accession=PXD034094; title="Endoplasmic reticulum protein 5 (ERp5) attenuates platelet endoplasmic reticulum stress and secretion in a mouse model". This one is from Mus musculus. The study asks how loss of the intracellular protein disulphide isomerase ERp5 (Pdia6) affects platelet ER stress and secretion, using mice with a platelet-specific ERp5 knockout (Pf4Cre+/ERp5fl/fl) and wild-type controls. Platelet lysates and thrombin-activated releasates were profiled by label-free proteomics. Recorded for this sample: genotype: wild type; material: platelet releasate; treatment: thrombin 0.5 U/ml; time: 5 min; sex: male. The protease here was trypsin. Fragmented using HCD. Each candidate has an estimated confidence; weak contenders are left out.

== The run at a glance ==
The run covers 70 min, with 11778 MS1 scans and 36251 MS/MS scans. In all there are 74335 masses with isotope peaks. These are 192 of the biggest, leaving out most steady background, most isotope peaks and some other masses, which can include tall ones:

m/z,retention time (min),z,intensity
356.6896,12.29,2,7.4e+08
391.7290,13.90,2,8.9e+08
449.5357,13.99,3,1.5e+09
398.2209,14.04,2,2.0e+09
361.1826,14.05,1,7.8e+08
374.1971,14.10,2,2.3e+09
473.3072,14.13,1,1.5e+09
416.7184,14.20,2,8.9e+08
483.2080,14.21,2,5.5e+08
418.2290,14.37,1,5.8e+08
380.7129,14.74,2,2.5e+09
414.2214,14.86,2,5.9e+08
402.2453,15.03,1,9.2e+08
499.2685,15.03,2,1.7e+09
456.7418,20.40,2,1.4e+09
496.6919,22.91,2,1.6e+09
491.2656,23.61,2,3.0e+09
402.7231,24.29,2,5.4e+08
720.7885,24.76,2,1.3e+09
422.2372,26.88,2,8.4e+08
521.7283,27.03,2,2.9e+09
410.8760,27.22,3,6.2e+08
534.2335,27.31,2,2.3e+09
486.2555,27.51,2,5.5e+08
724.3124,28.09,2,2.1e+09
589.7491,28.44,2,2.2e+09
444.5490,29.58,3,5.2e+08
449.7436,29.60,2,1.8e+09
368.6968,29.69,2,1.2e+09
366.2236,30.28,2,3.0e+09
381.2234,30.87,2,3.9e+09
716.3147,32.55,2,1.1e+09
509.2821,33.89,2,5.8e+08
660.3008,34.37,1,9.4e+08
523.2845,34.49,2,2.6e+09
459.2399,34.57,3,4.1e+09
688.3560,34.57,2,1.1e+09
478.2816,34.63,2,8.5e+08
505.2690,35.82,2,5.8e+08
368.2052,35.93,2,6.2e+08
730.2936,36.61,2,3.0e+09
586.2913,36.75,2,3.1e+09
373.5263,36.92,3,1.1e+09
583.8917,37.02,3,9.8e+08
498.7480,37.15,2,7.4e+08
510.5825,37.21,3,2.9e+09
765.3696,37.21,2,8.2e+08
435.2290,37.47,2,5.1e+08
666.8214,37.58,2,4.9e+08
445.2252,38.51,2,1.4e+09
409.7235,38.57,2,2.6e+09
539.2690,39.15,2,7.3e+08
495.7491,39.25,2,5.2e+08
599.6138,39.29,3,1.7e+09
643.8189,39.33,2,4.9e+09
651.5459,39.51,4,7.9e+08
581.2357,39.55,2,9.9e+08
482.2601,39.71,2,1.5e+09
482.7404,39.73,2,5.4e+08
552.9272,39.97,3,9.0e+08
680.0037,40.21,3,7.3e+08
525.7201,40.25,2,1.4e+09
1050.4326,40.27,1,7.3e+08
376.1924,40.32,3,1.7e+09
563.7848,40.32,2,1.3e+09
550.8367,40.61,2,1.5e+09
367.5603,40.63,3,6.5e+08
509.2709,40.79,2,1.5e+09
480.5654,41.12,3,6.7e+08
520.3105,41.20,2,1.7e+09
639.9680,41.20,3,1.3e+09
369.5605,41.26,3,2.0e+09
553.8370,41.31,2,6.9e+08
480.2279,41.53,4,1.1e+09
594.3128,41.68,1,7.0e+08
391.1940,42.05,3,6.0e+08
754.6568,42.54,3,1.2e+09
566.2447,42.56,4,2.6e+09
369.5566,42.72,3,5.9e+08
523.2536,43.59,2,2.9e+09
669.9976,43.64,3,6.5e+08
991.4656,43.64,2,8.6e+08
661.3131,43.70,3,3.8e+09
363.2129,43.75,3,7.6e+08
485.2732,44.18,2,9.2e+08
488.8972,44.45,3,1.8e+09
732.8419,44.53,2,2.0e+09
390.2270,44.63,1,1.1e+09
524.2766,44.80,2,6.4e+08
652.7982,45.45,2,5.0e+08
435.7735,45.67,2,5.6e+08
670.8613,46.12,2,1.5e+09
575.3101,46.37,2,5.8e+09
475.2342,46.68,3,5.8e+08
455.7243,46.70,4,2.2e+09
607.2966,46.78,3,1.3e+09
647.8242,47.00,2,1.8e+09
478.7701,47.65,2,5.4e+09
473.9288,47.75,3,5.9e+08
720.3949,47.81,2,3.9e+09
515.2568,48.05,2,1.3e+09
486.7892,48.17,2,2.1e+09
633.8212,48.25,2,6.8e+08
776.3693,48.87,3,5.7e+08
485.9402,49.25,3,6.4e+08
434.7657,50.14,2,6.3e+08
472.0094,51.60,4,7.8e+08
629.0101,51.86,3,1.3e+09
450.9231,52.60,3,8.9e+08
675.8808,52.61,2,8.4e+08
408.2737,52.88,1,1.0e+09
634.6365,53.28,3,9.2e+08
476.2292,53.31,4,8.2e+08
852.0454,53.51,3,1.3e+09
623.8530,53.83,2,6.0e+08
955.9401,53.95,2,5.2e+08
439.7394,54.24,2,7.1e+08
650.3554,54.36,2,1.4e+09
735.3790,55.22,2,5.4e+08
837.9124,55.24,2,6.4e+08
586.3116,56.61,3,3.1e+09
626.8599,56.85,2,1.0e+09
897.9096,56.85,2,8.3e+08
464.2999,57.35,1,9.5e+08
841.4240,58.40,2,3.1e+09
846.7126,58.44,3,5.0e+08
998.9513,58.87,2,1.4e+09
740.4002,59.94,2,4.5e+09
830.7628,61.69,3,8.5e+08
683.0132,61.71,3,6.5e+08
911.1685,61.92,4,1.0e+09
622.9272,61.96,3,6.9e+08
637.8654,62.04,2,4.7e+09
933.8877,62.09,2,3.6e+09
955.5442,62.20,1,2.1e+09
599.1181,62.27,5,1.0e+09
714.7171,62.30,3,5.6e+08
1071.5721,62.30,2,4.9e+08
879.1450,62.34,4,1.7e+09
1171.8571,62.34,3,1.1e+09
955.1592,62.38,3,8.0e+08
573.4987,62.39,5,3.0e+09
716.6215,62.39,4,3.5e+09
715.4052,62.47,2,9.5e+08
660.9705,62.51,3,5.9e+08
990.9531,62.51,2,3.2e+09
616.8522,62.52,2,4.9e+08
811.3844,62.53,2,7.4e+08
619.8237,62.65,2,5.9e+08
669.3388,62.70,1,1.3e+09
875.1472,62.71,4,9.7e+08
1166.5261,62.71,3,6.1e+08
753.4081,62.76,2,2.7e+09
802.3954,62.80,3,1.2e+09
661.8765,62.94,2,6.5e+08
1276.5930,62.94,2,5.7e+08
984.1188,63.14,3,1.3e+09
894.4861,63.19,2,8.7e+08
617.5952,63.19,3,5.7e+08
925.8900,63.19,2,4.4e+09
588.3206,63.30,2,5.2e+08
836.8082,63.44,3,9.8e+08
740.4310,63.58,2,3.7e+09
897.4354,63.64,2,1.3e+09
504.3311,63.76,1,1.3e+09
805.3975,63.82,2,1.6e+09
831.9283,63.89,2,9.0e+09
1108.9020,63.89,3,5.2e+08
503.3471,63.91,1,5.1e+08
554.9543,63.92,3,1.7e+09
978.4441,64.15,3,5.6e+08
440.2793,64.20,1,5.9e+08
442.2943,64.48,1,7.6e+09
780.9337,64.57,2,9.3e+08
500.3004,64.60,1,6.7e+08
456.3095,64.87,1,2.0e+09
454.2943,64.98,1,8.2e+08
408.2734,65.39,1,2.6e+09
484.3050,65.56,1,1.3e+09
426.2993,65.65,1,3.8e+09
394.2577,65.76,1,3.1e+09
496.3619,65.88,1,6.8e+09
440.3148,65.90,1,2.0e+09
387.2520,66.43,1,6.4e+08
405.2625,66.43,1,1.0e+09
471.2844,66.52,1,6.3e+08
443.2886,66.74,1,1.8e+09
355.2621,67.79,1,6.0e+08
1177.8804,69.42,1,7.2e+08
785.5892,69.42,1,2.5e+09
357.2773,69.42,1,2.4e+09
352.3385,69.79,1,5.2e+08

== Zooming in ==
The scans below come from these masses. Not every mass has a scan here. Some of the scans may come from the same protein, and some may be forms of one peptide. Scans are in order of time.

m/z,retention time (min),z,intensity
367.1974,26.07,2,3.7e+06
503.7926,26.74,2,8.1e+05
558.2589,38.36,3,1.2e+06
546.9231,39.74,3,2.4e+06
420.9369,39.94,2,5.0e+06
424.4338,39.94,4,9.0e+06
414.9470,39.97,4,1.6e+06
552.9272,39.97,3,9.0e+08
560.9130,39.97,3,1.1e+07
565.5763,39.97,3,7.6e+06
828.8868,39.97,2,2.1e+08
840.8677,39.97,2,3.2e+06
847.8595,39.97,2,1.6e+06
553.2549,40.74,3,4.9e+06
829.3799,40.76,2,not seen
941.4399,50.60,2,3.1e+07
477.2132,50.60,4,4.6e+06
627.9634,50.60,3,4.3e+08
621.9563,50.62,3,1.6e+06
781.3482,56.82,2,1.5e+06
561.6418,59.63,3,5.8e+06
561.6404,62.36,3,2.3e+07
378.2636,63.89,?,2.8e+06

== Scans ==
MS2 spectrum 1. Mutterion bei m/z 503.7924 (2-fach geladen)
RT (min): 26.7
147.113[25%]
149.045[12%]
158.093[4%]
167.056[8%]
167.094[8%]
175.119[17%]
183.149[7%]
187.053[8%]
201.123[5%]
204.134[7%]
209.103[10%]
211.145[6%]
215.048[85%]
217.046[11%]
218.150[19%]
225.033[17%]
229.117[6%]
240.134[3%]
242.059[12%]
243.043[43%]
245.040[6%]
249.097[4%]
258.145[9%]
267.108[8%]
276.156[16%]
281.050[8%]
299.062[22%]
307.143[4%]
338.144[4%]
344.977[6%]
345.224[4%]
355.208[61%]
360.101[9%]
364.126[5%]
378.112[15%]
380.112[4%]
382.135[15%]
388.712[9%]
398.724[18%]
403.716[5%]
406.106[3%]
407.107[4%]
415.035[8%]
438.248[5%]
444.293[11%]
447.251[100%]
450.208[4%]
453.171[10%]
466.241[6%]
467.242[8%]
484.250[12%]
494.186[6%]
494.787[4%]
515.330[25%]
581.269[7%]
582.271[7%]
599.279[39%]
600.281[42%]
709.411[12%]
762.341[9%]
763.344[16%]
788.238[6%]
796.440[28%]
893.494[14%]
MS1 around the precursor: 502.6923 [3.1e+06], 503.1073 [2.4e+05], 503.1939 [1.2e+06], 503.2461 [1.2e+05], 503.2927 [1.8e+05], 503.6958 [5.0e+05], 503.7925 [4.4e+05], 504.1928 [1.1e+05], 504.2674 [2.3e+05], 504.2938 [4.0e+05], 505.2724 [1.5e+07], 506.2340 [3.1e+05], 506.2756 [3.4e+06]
Peptide: IPSH[+57.0215]AVVAR [0.90]
Protein: Serotransferrin (Tf, Q921I1)
Fragment annotation: [(158.093, "y1-NH3"), (175.119, "y1"), (183.149, "a2"), (211.145, "b2"), (345.224, "y3"), (355.208, "y6++"), (398.724, "y7++"), (438.248, "y8-H2O++"), (444.293, "y4"), (447.251, "y8++"), (450.208, "internal PSH[+57.0215]A"), (494.787, "prec-H2O++"), (515.330, "y5"), (709.411, "y6"), (796.440, "y7"), (893.494, "y8")]

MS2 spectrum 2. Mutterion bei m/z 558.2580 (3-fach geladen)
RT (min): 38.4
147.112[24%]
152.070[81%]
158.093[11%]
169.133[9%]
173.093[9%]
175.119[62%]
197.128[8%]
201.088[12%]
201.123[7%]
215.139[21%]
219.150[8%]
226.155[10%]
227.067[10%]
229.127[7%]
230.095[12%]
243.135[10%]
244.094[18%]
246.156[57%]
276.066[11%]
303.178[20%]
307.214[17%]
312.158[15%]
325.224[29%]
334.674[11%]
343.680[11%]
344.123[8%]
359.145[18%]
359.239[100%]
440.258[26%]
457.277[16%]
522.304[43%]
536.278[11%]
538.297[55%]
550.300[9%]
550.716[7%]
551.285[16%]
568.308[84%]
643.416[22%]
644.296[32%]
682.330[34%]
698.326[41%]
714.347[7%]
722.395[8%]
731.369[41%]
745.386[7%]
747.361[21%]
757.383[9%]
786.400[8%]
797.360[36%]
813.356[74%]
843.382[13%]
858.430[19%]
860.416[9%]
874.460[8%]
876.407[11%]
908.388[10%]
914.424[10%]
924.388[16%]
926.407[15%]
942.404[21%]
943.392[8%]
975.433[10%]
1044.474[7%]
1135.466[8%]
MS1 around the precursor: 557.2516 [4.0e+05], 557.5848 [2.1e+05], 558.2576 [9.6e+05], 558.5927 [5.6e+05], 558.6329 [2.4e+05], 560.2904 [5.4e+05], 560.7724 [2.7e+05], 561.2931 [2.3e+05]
Peptide: not identified

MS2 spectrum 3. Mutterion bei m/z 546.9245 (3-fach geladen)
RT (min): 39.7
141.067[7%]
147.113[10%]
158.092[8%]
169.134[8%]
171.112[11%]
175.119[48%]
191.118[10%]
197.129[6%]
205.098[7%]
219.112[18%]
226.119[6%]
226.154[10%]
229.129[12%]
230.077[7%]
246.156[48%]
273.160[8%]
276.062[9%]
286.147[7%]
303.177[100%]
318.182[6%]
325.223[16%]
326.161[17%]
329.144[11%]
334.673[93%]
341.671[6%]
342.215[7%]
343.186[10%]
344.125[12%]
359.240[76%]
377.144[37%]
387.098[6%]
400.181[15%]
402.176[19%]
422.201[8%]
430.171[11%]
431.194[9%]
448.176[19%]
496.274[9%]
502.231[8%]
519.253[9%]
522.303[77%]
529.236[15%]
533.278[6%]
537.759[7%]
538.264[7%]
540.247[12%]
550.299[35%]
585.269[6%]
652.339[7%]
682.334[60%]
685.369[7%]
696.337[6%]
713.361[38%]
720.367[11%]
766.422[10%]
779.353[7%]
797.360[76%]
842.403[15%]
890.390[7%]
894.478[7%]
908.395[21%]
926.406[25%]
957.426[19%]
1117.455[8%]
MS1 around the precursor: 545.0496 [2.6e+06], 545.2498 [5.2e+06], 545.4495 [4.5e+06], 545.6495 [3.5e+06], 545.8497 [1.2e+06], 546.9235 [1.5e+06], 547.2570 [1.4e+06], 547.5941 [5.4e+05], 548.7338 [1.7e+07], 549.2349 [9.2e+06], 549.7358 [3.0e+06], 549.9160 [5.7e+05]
Peptide: KPVD[-18.0106]QYEDC[+57.0215]YLAR [0.85]
Protein: Serotransferrin (Tf, Q921I1)
Fragment annotation: [(158.092, "y1-NH3"), (169.134, "internal PV-CO"), (175.119, "y1"), (197.129, "internal PV"), (226.154, "b2"), (229.129, "y2-NH3"), (246.156, "y2"), (276.062, "internal DC[+57.0215]"), (325.223, "b3"), (341.671, "y5++"), (342.215, "y3-NH3"), (359.240, "y3"), (422.201, "internal PVD[-18.0106]Q"), (522.303, "y4"), (550.299, "b5"), (585.269, "internal PVD[-18.0106]QY"), (682.334, "y5"), (685.369, "a6"), (696.337, "b6-NH3"), (713.361, "b6"), (779.353, "y6-H2O"), (797.360, "y6"), (842.403, "b7"), (908.395, "y7-H2O"), (926.406, "y7"), (957.426, "b8"), (1117.455, "b9")]

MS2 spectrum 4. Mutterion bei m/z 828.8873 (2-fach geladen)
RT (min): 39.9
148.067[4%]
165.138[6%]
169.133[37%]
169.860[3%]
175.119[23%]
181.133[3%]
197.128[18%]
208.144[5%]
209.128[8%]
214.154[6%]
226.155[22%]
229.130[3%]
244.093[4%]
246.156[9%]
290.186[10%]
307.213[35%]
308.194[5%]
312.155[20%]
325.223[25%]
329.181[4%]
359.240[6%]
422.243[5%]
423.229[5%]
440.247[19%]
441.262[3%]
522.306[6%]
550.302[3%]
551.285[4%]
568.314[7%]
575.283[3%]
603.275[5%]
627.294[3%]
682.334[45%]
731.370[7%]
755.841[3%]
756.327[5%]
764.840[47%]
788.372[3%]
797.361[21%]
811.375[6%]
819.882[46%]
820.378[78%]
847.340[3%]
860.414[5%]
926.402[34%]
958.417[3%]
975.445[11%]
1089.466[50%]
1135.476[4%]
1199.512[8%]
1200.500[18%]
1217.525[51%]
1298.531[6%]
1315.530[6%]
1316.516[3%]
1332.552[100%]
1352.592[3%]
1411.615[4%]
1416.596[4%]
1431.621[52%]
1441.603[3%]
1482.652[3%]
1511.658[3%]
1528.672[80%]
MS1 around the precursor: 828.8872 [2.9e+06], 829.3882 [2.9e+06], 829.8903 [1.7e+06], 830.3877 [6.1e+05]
Against scan 3, the neutral mass is about 18.01 Da heavier. Recurring here: that scan's b3, y1, y2, y3, y4, y5, y6 and y7. Moved by the same mass: scan 3's b5 to 568.314, b6 to 731.370, b7 to 860.414, b8 to 975.445, b9 to 1135.476.
Peptide: KPVDQYEDC[+57.0215]YLAR [0.99]
Protein: Serotransferrin (Tf, Q921I1)
Fragment annotation: [(169.133, "internal PV-CO"), (175.119, "y1"), (197.128, "internal PV"), (208.144, "b2-H2O"), (209.128, "b2-NH3"), (226.155, "b2"), (229.130, "y2-NH3"), (244.093, "internal DQ"), (246.156, "y2"), (307.213, "b3-H2O"), (308.194, "b3-NH3"), (312.155, "internal PVD"), (325.223, "b3"), (359.240, "y3"), (422.243, "b4-H2O"), (440.247, "b4"), (522.306, "y4"), (550.302, "b5-H2O"), (551.285, "b5-NH3"), (568.314, "b5"), (603.275, "internal PVDQY"), (682.334, "y5"), (731.370, "b6"), (755.841, "y12-H2O++"), (756.327, "y12-NH3++"), (764.840, "y12++"), (797.361, "y6"), (819.882, "prec-H2O++"), (820.378, "prec-NH3++"), (860.414, "b7"), (926.402, "y7"), (958.417, "b8-NH3"), (975.445, "b8"), (1089.466, "y8"), (1135.476, "b9"), (1199.512, "y9-H2O"), (1200.500, "y9-NH3"), (1217.525, "y9"), (1298.531, "b10"), (1315.530, "y10-NH3"), (1332.552, "y10"), (1411.615, "b11"), (1431.621, "y11"), (1482.652, "b12"), (1511.658, "y12-NH3"), (1528.672, "y12")]

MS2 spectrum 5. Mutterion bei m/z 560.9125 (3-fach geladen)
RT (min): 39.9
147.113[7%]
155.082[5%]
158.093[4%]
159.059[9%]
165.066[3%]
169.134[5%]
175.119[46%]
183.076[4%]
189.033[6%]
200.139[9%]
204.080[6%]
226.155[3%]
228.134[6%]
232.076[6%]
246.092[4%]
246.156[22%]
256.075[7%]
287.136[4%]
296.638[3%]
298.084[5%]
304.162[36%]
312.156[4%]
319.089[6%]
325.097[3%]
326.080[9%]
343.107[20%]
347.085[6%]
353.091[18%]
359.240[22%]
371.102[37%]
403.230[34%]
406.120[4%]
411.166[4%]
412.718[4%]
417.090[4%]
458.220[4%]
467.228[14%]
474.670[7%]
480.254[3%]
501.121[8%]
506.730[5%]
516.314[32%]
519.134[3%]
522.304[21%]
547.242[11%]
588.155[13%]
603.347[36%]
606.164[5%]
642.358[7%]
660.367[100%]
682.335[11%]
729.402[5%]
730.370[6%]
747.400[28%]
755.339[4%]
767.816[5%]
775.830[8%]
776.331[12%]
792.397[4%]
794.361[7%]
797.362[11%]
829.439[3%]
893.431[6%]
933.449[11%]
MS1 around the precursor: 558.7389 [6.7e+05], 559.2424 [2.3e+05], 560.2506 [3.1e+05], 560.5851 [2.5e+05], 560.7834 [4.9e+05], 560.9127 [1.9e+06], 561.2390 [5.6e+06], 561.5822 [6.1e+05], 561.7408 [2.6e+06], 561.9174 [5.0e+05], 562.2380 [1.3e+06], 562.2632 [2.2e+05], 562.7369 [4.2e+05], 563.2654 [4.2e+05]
Compared with scan 4, the neutral mass is about 23.96 Da heavier. Recurring here: scan 4's b2, y1, y2, y3, y4, y5 and y6.
Peptide: KPVDQYEDC[+57.0215]YLAR with an aluminium ion in place of three protons (+23.958 Da); the site is not settled [0.90]
Protein: Serotransferrin (Tf, Q921I1)
Fragment annotation: [(158.093, "y1-NH3"), (175.119, "y1"), (226.155, "b2"), (246.156, "y2"), (296.638, "b5++"), (359.240, "y3"), (522.304, "y4"), (682.335, "y5"), (767.816, "y12-H2O++"), (797.362, "y6")]

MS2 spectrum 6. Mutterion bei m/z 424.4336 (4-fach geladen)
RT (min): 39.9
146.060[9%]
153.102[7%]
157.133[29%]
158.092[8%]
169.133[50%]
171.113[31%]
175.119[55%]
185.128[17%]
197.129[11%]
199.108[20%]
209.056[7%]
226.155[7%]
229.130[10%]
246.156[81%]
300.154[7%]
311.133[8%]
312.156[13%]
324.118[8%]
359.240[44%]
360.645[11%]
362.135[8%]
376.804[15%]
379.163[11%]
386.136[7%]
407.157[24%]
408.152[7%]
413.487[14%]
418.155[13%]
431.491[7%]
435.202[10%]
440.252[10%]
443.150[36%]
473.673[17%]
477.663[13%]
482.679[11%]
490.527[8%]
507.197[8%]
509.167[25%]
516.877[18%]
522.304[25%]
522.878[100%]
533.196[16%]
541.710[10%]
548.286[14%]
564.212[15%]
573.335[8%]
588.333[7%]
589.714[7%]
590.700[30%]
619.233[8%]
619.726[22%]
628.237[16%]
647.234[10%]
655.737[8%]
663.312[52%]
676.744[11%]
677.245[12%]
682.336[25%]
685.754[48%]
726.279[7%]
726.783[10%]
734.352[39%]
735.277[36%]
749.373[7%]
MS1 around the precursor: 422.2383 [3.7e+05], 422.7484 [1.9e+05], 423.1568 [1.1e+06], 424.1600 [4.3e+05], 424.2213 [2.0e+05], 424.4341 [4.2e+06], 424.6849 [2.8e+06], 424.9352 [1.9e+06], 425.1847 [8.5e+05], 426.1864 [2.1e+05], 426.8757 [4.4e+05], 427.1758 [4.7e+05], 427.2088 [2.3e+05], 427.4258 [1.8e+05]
Compared with scan 4, the neutral mass is about 37.95 Da heavier. Shared peaks include scan 4's b2, b4, y1, y2, y3, y4 and y5.
Peptide: KPVDQYEDC[+57.0215]YLAR, carrying a calcium ion in place of two protons (+37.947 Da) at an undetermined site [0.90]
Protein: Serotransferrin (Tf, Q921I1)
Fragment annotation: [(158.092, "y1-NH3"), (175.119, "y1"), (226.155, "b2"), (229.130, "y2-NH3"), (246.156, "y2"), (312.156, "internal PVD"), (359.240, "y3"), (407.157, "internal DQY"), (440.252, "b4"), (473.673, "y7-H2O++"), (482.679, "y7++"), (507.197, "b8++"), (522.304, "y4"), (564.212, "y8++"), (619.233, "y9-H2O++"), (619.726, "y9-NH3++"), (628.237, "y9++"), (676.744, "y10-H2O++"), (677.245, "y10-NH3++"), (682.336, "y5"), (685.754, "y10++"), (726.279, "y11-H2O++"), (726.783, "y11-NH3++")]

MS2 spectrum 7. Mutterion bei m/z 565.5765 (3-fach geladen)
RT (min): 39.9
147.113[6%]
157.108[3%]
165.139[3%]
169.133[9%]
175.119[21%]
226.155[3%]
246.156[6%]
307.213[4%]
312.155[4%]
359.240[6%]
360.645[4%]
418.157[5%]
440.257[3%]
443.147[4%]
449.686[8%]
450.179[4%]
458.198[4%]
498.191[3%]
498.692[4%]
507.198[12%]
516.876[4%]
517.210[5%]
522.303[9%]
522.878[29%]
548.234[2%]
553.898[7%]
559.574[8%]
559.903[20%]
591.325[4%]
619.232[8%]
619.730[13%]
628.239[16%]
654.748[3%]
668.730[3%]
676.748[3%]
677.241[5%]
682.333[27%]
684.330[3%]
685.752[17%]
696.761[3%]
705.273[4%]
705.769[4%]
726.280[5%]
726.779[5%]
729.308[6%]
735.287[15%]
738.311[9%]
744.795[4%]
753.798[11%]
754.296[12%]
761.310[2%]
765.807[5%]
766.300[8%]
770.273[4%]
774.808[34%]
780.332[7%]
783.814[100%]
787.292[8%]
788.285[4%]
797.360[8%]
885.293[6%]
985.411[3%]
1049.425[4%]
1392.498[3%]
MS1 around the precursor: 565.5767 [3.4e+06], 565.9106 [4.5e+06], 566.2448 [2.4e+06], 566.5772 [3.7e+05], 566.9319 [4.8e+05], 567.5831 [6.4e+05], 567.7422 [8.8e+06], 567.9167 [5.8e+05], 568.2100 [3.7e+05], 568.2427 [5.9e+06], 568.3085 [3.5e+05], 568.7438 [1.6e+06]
Same neutral mass as scan 6, at another charge and at about the same time. A modification may sit on another residue here, which would move the fragments between the two sites. The peaks in common include that scan's b8++, y1, y2, y3, y4, y5, y9++ and y10++.
Peptide: KPVDQYEDC[+57.0215]YLAR with a calcium ion in place of two protons (+37.947 Da); the site is not settled [0.90]
Protein: Serotransferrin (Tf, Q921I1)
Fragment annotation: [(157.108, "y1-H2O"), (175.119, "y1"), (226.155, "b2"), (246.156, "y2"), (307.213, "b3-H2O"), (312.155, "internal PVD"), (359.240, "y3"), (418.157, "y6++"), (498.191, "b8-H2O++"), (507.198, "b8++"), (522.303, "y4"), (522.878, "y12+++"), (559.574, "prec-H2O+++"), (559.903, "prec-NH3+++"), (619.232, "y9-H2O++"), (619.730, "y9-NH3++"), (628.239, "y9++"), (676.748, "y10-H2O++"), (677.241, "y10-NH3++"), (682.333, "y5"), (685.752, "y10++"), (726.280, "y11-H2O++"), (726.779, "y11-NH3++"), (735.287, "y11++"), (774.808, "y12-H2O++"), (783.814, "y12++")]

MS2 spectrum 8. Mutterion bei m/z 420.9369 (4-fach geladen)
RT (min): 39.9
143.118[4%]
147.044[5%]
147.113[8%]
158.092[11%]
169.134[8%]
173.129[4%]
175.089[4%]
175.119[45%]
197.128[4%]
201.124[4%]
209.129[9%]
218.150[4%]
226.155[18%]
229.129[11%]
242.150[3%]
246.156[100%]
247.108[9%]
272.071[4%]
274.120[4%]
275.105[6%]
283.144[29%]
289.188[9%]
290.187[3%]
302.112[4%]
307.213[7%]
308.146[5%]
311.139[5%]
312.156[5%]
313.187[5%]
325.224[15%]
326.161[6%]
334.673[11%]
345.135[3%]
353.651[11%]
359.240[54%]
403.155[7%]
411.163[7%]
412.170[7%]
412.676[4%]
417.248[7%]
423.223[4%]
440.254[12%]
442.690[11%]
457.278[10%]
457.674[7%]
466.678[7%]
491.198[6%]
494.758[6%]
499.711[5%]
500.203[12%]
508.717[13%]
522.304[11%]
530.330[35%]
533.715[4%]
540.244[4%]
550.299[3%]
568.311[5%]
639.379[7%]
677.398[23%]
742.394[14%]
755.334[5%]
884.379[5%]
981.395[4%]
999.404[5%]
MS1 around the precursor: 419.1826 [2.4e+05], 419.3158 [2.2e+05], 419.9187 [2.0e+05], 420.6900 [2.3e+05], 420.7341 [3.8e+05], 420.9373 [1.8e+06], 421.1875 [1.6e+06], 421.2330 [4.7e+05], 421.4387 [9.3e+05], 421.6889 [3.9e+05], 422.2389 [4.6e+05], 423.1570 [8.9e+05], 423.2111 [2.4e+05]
Same neutral mass as scan 5, in a different charge state and at about the same time. A modification may sit on another residue here, which would move the fragments between the two sites. Shared peaks include that scan's b2, y1, y2, y3 and y4.
Peptide: KPVDQYEDC[+57.0215]YLAR and an aluminium ion in place of three protons (+23.958 Da), position not fixed by the fragments [0.90]
Protein: Serotransferrin (Tf, Q921I1)
Fragment annotation: [(158.092, "y1-NH3"), (169.134, "internal PV-CO"), (175.119, "y1"), (197.128, "internal PV"), (209.129, "b2-NH3"), (226.155, "b2"), (229.129, "y2-NH3"), (246.156, "y2"), (307.213, "b3-H2O"), (312.156, "internal PVD"), (325.224, "b3"), (359.240, "y3"), (423.223, "b4-NH3"), (440.254, "b4"), (442.690, "b7++"), (466.678, "y7-H2O++"), (491.198, "b8-H2O++"), (500.203, "b8++"), (522.304, "y4"), (550.299, "b5-H2O"), (568.311, "b5"), (884.379, "b7"), (981.395, "b8-H2O"), (999.404, "b8")]

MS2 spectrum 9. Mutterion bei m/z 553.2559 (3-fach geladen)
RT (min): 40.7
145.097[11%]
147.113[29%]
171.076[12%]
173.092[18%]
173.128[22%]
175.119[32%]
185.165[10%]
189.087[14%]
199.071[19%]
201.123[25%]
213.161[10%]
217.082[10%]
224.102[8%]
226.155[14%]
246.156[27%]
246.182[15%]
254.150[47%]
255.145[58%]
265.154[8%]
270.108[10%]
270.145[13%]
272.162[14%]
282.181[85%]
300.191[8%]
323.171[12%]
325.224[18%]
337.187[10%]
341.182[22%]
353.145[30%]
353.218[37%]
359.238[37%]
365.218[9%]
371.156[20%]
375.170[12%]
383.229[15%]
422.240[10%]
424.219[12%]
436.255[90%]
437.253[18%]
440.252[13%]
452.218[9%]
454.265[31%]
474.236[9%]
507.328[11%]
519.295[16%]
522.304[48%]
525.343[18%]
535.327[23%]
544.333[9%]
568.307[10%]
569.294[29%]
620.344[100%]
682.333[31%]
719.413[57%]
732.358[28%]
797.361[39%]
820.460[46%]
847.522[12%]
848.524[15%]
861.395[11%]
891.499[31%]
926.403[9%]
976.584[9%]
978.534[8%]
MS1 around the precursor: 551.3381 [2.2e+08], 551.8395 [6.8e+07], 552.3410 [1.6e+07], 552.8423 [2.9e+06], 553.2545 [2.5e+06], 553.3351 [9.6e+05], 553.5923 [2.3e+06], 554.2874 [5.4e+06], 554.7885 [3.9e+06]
Against scan 4, the neutral mass is about 0.99 Da heavier. The peaks in common include that scan's b4, y1, y2, y3, y4, y5, y6 and y7. Shifted by that mass: that scan's b5 to 569.294, b6 to 732.358, b7 to 861.395.
Peptide: KPVDQ[+0.9840]YEDC[+57.0215]YLAR [0.95]
Protein: Serotransferrin (Tf, Q921I1)
Fragment annotation: [(175.119, "y1"), (226.155, "b2"), (246.156, "y2"), (325.224, "b3"), (359.238, "y3"), (422.240, "b4-H2O"), (440.252, "b4"), (522.304, "y4"), (569.294, "b5"), (682.333, "y5"), (732.358, "b6"), (797.361, "y6"), (861.395, "b7"), (926.403, "y7")]

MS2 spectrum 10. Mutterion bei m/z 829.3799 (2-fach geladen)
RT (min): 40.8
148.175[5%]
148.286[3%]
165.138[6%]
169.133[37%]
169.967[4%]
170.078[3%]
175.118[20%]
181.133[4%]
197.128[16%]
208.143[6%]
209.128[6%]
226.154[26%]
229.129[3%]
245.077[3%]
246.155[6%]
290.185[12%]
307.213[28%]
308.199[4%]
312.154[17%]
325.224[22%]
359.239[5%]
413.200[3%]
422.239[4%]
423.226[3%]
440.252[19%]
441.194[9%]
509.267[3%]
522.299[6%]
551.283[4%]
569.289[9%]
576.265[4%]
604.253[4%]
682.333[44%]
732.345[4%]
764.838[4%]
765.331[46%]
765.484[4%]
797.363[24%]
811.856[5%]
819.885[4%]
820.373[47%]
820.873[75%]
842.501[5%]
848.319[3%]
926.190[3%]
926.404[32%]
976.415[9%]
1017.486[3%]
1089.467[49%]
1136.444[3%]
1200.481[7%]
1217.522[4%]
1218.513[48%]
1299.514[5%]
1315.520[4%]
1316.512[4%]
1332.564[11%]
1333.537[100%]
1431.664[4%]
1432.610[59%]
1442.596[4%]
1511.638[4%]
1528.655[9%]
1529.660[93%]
The same neutral mass as scan 9, in a different charge state and at about the same time. Recurring here: scan 9's b6, y1, y2, y3, y4, y5, y6 and y7.
Peptide: KPVDQ[+0.9840]YEDC[+57.0215]YLAR [0.99]
Protein: Serotransferrin (Tf, Q921I1)
Fragment annotation: [(169.133, "internal PV-CO"), (175.118, "y1"), (197.128, "internal PV"), (208.143, "b2-H2O"), (209.128, "b2-NH3"), (226.154, "b2"), (229.129, "y2-NH3"), (245.077, "internal DQ[+0.9840]"), (246.155, "y2"), (307.213, "b3-H2O"), (308.199, "b3-NH3"), (312.154, "internal PVD"), (325.224, "b3"), (359.239, "y3"), (422.239, "b4-H2O"), (423.226, "b4-NH3"), (440.252, "b4"), (441.194, "internal PVDQ[+0.9840]"), (522.299, "y4"), (551.283, "b5-H2O"), (569.289, "b5"), (682.333, "y5"), (732.345, "b6"), (765.331, "y12++"), (797.363, "y6"), (820.373, "prec-H2O++"), (820.873, "prec-NH3++"), (926.404, "y7"), (976.415, "b8"), (1089.467, "y8"), (1136.444, "b9"), (1200.481, "y9-H2O"), (1218.513, "y9"), (1299.514, "b10"), (1315.520, "y10-H2O"), (1316.512, "y10-NH3"), (1333.537, "y10"), (1432.610, "y11"), (1511.638, "y12-H2O"), (1529.660, "y12")]

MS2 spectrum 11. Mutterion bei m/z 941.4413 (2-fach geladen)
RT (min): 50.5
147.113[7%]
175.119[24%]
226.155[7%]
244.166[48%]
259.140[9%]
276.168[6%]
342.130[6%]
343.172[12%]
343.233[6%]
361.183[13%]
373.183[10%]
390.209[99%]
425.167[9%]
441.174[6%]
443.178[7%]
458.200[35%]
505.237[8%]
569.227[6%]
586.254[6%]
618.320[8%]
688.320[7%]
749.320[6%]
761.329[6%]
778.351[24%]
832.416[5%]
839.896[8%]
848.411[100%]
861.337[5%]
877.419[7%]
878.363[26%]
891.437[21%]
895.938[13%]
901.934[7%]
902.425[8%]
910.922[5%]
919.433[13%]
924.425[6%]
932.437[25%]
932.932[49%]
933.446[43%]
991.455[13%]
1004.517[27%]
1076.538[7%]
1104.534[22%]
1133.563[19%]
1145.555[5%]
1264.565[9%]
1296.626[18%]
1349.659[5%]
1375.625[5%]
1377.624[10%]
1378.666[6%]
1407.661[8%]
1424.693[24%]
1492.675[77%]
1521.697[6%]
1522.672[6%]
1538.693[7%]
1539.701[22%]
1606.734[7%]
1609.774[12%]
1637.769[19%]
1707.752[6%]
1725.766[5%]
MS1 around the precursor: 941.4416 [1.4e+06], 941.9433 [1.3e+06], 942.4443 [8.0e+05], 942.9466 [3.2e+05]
Peptide: ADRDQYELLC[+57.0215]LDNTR [0.99]
Protein: Serotransferrin (Tf, Q921I1)
Fragment annotation: [(175.119, "y1"), (259.140, "y2-NH3"), (276.168, "y2"), (343.172, "b3"), (373.183, "y3-NH3"), (390.209, "y3"), (441.174, "b4-NH3"), (458.200, "b4"), (505.237, "y4"), (569.227, "b5-NH3"), (586.254, "b5"), (618.320, "y5"), (749.320, "b6"), (761.329, "y6-NH3"), (778.351, "y6"), (839.896, "y13-NH3++"), (848.411, "y13++"), (861.337, "b7-NH3"), (878.363, "b7"), (891.437, "y7"), (932.437, "prec-H2O++"), (932.932, "prec-NH3++"), (991.455, "b8"), (1004.517, "y8"), (1076.538, "a9"), (1104.534, "b9"), (1133.563, "y9"), (1264.565, "b10"), (1296.626, "y10"), (1407.661, "y11-NH3"), (1424.693, "y11"), (1492.675, "b12"), (1521.697, "y12-H2O"), (1522.672, "y12-NH3"), (1539.701, "y12"), (1606.734, "b13"), (1707.752, "b14")]

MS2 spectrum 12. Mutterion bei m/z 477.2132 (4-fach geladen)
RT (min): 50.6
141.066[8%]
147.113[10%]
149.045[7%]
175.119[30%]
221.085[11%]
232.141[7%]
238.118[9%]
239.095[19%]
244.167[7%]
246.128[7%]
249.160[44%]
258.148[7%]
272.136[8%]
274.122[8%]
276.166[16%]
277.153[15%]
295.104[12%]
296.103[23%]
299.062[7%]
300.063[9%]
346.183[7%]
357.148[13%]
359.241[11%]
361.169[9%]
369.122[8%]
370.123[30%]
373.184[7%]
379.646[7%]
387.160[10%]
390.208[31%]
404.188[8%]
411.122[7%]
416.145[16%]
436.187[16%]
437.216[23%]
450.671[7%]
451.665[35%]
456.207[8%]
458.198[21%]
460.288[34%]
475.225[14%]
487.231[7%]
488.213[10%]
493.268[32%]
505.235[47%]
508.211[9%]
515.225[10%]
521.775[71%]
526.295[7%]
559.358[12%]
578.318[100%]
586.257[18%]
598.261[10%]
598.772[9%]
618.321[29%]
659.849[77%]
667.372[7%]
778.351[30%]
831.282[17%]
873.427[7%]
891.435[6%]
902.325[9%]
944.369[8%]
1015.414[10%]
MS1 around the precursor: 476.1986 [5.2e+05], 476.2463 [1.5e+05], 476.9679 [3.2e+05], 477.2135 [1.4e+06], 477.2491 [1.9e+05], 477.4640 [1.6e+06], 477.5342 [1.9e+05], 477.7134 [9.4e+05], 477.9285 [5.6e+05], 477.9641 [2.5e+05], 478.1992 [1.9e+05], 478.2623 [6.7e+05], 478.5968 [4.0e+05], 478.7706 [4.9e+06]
Compared with scan 11, the neutral mass is about 23.96 Da heavier. Shared peaks include that scan's b5, y1, y2, y3, y4, y5, y6 and y7. Moved by the same mass: that scan's b7 to 902.325, b8 to 1015.414.
Peptide: ADRDQYELLC[+57.0215]LDNTR with an aluminium ion in place of three protons (+23.958 Da) (unlocalised) [0.90]
Protein: Serotransferrin (Tf, Q921I1)
Fragment annotation: [(175.119, "y1"), (276.166, "y2"), (373.184, "y3-NH3"), (387.160, "internal DRD"), (390.208, "y3"), (437.216, "y7-H2O++"), (451.665, "b7++"), (458.198, "b4"), (487.231, "y4-H2O"), (488.213, "y4-NH3"), (505.235, "y4"), (508.211, "b8++"), (586.257, "b5"), (618.321, "y5"), (778.351, "y6"), (873.427, "y7-H2O"), (891.435, "y7"), (902.325, "b7"), (1015.414, "b8")]

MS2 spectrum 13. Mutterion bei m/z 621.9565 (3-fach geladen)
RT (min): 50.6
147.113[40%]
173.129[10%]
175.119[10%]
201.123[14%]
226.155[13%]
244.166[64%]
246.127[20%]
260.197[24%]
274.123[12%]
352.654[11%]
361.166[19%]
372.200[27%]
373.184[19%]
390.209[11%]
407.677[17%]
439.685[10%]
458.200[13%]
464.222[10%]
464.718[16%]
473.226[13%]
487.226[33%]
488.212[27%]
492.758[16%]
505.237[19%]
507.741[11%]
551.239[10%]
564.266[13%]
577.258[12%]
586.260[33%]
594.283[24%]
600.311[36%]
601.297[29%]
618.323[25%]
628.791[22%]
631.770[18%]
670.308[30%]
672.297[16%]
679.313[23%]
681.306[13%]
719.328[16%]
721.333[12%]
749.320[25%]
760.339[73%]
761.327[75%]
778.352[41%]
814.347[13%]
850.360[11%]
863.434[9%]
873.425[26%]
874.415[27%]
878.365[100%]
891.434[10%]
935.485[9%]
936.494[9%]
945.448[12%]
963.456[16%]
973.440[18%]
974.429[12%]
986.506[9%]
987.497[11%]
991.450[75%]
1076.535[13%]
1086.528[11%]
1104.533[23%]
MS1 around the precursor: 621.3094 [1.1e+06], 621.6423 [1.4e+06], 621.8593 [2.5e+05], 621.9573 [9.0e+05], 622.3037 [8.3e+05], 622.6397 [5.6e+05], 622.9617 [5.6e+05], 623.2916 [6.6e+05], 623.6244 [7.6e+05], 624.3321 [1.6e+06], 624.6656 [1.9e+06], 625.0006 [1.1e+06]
Peptide: no confident match

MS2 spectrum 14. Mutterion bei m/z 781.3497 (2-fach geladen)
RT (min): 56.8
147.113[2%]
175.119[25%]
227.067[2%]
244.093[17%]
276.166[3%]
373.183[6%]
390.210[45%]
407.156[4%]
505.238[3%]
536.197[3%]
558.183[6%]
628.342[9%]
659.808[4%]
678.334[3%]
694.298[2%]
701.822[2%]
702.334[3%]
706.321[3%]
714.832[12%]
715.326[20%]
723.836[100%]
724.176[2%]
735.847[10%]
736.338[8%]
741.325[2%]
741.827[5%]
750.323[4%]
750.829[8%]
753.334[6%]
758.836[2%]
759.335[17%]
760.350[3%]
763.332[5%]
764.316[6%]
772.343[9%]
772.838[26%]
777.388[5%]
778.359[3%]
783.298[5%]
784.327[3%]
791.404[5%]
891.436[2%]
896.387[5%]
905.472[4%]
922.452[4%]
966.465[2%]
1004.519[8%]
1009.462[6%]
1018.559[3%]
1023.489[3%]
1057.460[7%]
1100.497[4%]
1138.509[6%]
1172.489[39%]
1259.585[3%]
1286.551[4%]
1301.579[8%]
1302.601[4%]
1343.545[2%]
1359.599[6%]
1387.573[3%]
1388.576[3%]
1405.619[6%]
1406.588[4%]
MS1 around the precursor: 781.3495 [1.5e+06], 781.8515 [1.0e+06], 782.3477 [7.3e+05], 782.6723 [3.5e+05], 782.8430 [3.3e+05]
Compared with scan 11, this peptide measures about 320.18 Da lighter. Recurring here: scan 11's y1, y2, y3, y4, y7 and y8. Moved by the same mass: scan 11's b7 to 558.183 (b4 here), b12 to 1172.489 (b9 here), b14 to 1387.573 (b11 here).
Peptide: DQYELLC[+57.0215]LDNTR and a sodium ion in place of a proton (+21.982 Da), position not fixed by the fragments [0.90]
Protein: Serotransferrin (Tf, Q921I1)
Fragment annotation: [(175.119, "y1"), (227.067, "b2-NH3"), (244.093, "b2"), (276.166, "y2"), (373.183, "y3-NH3"), (390.210, "y3"), (407.156, "b3"), (505.238, "y4"), (558.183, "b4"), (659.808, "y10++"), (714.832, "y11-H2O++"), (715.326, "y11-NH3++"), (723.836, "y11++"), (772.343, "prec-H2O++"), (772.838, "prec-NH3++"), (891.436, "y7"), (1004.519, "y8"), (1057.460, "b8"), (1138.509, "y9-NH3"), (1172.489, "b9"), (1301.579, "y10-NH3"), (1387.573, "b11"), (1388.576, "b11 iso1")]

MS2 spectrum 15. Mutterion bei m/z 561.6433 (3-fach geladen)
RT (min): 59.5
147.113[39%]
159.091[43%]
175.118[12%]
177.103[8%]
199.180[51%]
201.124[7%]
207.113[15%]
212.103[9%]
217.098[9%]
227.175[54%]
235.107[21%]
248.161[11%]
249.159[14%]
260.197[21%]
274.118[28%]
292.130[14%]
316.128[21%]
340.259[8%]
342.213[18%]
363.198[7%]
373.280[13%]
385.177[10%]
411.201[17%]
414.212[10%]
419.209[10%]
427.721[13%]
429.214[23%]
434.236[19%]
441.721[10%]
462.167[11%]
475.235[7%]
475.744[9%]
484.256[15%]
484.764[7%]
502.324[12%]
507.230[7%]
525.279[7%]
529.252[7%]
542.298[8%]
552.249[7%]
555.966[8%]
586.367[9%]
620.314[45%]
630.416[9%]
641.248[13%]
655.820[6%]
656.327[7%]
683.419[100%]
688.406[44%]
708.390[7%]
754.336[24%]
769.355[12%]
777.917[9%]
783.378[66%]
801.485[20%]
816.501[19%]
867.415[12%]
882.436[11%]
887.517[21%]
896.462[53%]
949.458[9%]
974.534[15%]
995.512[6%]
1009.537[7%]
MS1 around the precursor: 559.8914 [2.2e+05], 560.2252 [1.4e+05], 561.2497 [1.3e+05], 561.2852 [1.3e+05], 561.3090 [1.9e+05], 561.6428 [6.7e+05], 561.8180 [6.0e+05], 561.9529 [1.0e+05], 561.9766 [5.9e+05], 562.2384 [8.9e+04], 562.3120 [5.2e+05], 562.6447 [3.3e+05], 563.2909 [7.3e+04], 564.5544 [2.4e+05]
Peptide: none found

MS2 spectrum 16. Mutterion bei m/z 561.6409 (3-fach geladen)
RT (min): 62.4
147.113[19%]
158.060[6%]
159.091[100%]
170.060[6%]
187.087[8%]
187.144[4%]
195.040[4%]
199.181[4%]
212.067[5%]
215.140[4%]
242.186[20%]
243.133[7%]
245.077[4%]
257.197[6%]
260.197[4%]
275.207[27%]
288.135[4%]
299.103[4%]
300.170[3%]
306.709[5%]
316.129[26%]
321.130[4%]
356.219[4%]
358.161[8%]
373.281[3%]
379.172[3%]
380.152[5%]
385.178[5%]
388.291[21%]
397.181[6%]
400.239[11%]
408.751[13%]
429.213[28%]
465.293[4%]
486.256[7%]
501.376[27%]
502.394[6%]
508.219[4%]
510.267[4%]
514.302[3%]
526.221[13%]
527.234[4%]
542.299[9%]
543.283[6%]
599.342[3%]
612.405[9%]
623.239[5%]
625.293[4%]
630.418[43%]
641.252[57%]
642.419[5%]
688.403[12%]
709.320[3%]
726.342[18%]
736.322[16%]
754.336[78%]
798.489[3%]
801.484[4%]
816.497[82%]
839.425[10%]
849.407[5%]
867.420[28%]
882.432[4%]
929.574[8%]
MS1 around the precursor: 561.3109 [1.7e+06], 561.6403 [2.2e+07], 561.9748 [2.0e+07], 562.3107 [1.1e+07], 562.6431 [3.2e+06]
Peptide: unknown

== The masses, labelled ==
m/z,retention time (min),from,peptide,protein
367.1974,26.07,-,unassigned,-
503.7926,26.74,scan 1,IPSH[+57.0215]AVVAR,Tf
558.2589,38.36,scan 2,unassigned,-
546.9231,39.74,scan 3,KPVD[-18.0106]QYEDC[+57.0215]YLAR,Tf
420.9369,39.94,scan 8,KPVDQYEDC[+57.0215]YLAR with an aluminium ion in place of three protons (+23.958 Da) (unlocalised),Tf
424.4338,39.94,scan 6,KPVDQYEDC[+57.0215]YLAR with a calcium ion in place of two protons (+37.947 Da) (unlocalised),Tf
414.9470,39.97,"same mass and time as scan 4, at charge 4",KPVDQYEDC[+57.0215]YLAR,Tf
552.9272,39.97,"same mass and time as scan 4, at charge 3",KPVDQYEDC[+57.0215]YLAR,Tf
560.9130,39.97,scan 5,"KPVDQYEDC[+57.0215]YLAR and an aluminium ion in place of three protons (+23.958 Da), position not fixed by the fragments",Tf
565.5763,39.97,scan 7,"KPVDQYEDC[+57.0215]YLAR, carrying a calcium ion in place of two protons (+37.947 Da) at an undetermined site",Tf
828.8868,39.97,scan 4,KPVDQYEDC[+57.0215]YLAR,Tf
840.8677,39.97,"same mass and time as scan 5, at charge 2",KPVDQYEDC[+57.0215]YLAR + an aluminium ion in place of three protons (+23.958 Da) (site open),Tf
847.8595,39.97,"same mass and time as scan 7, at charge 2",KPVDQYEDC[+57.0215]YLAR + a calcium ion in place of two protons (+37.947 Da) (site open),Tf
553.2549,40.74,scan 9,KPVDQ[+0.9840]YEDC[+57.0215]YLAR,Tf
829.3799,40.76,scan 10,KPVDQ[+0.9840]YEDC[+57.0215]YLAR,Tf
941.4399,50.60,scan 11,ADRDQYELLC[+57.0215]LDNTR,Tf
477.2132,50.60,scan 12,"ADRDQYELLC[+57.0215]LDNTR, carrying an aluminium ion in place of three protons (+23.958 Da) at an undetermined site",Tf
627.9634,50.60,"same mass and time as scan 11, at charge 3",ADRDQYELLC[+57.0215]LDNTR,Tf
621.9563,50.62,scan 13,unassigned,-
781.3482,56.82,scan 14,"DQYELLC[+57.0215]LDNTR, carrying a sodium ion in place of a proton (+21.982 Da) at an undetermined site",Tf
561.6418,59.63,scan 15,unassigned,-
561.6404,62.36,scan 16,unassigned,-
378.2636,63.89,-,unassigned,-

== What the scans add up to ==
- Scans 1, 3, 4, 5, 6, 7, 8, 9, 10, 11, 12 and 14: 4 peptides of Serotransferrin (Tf, Q921I1). These scans cover residues 237-273 of its 697 residues.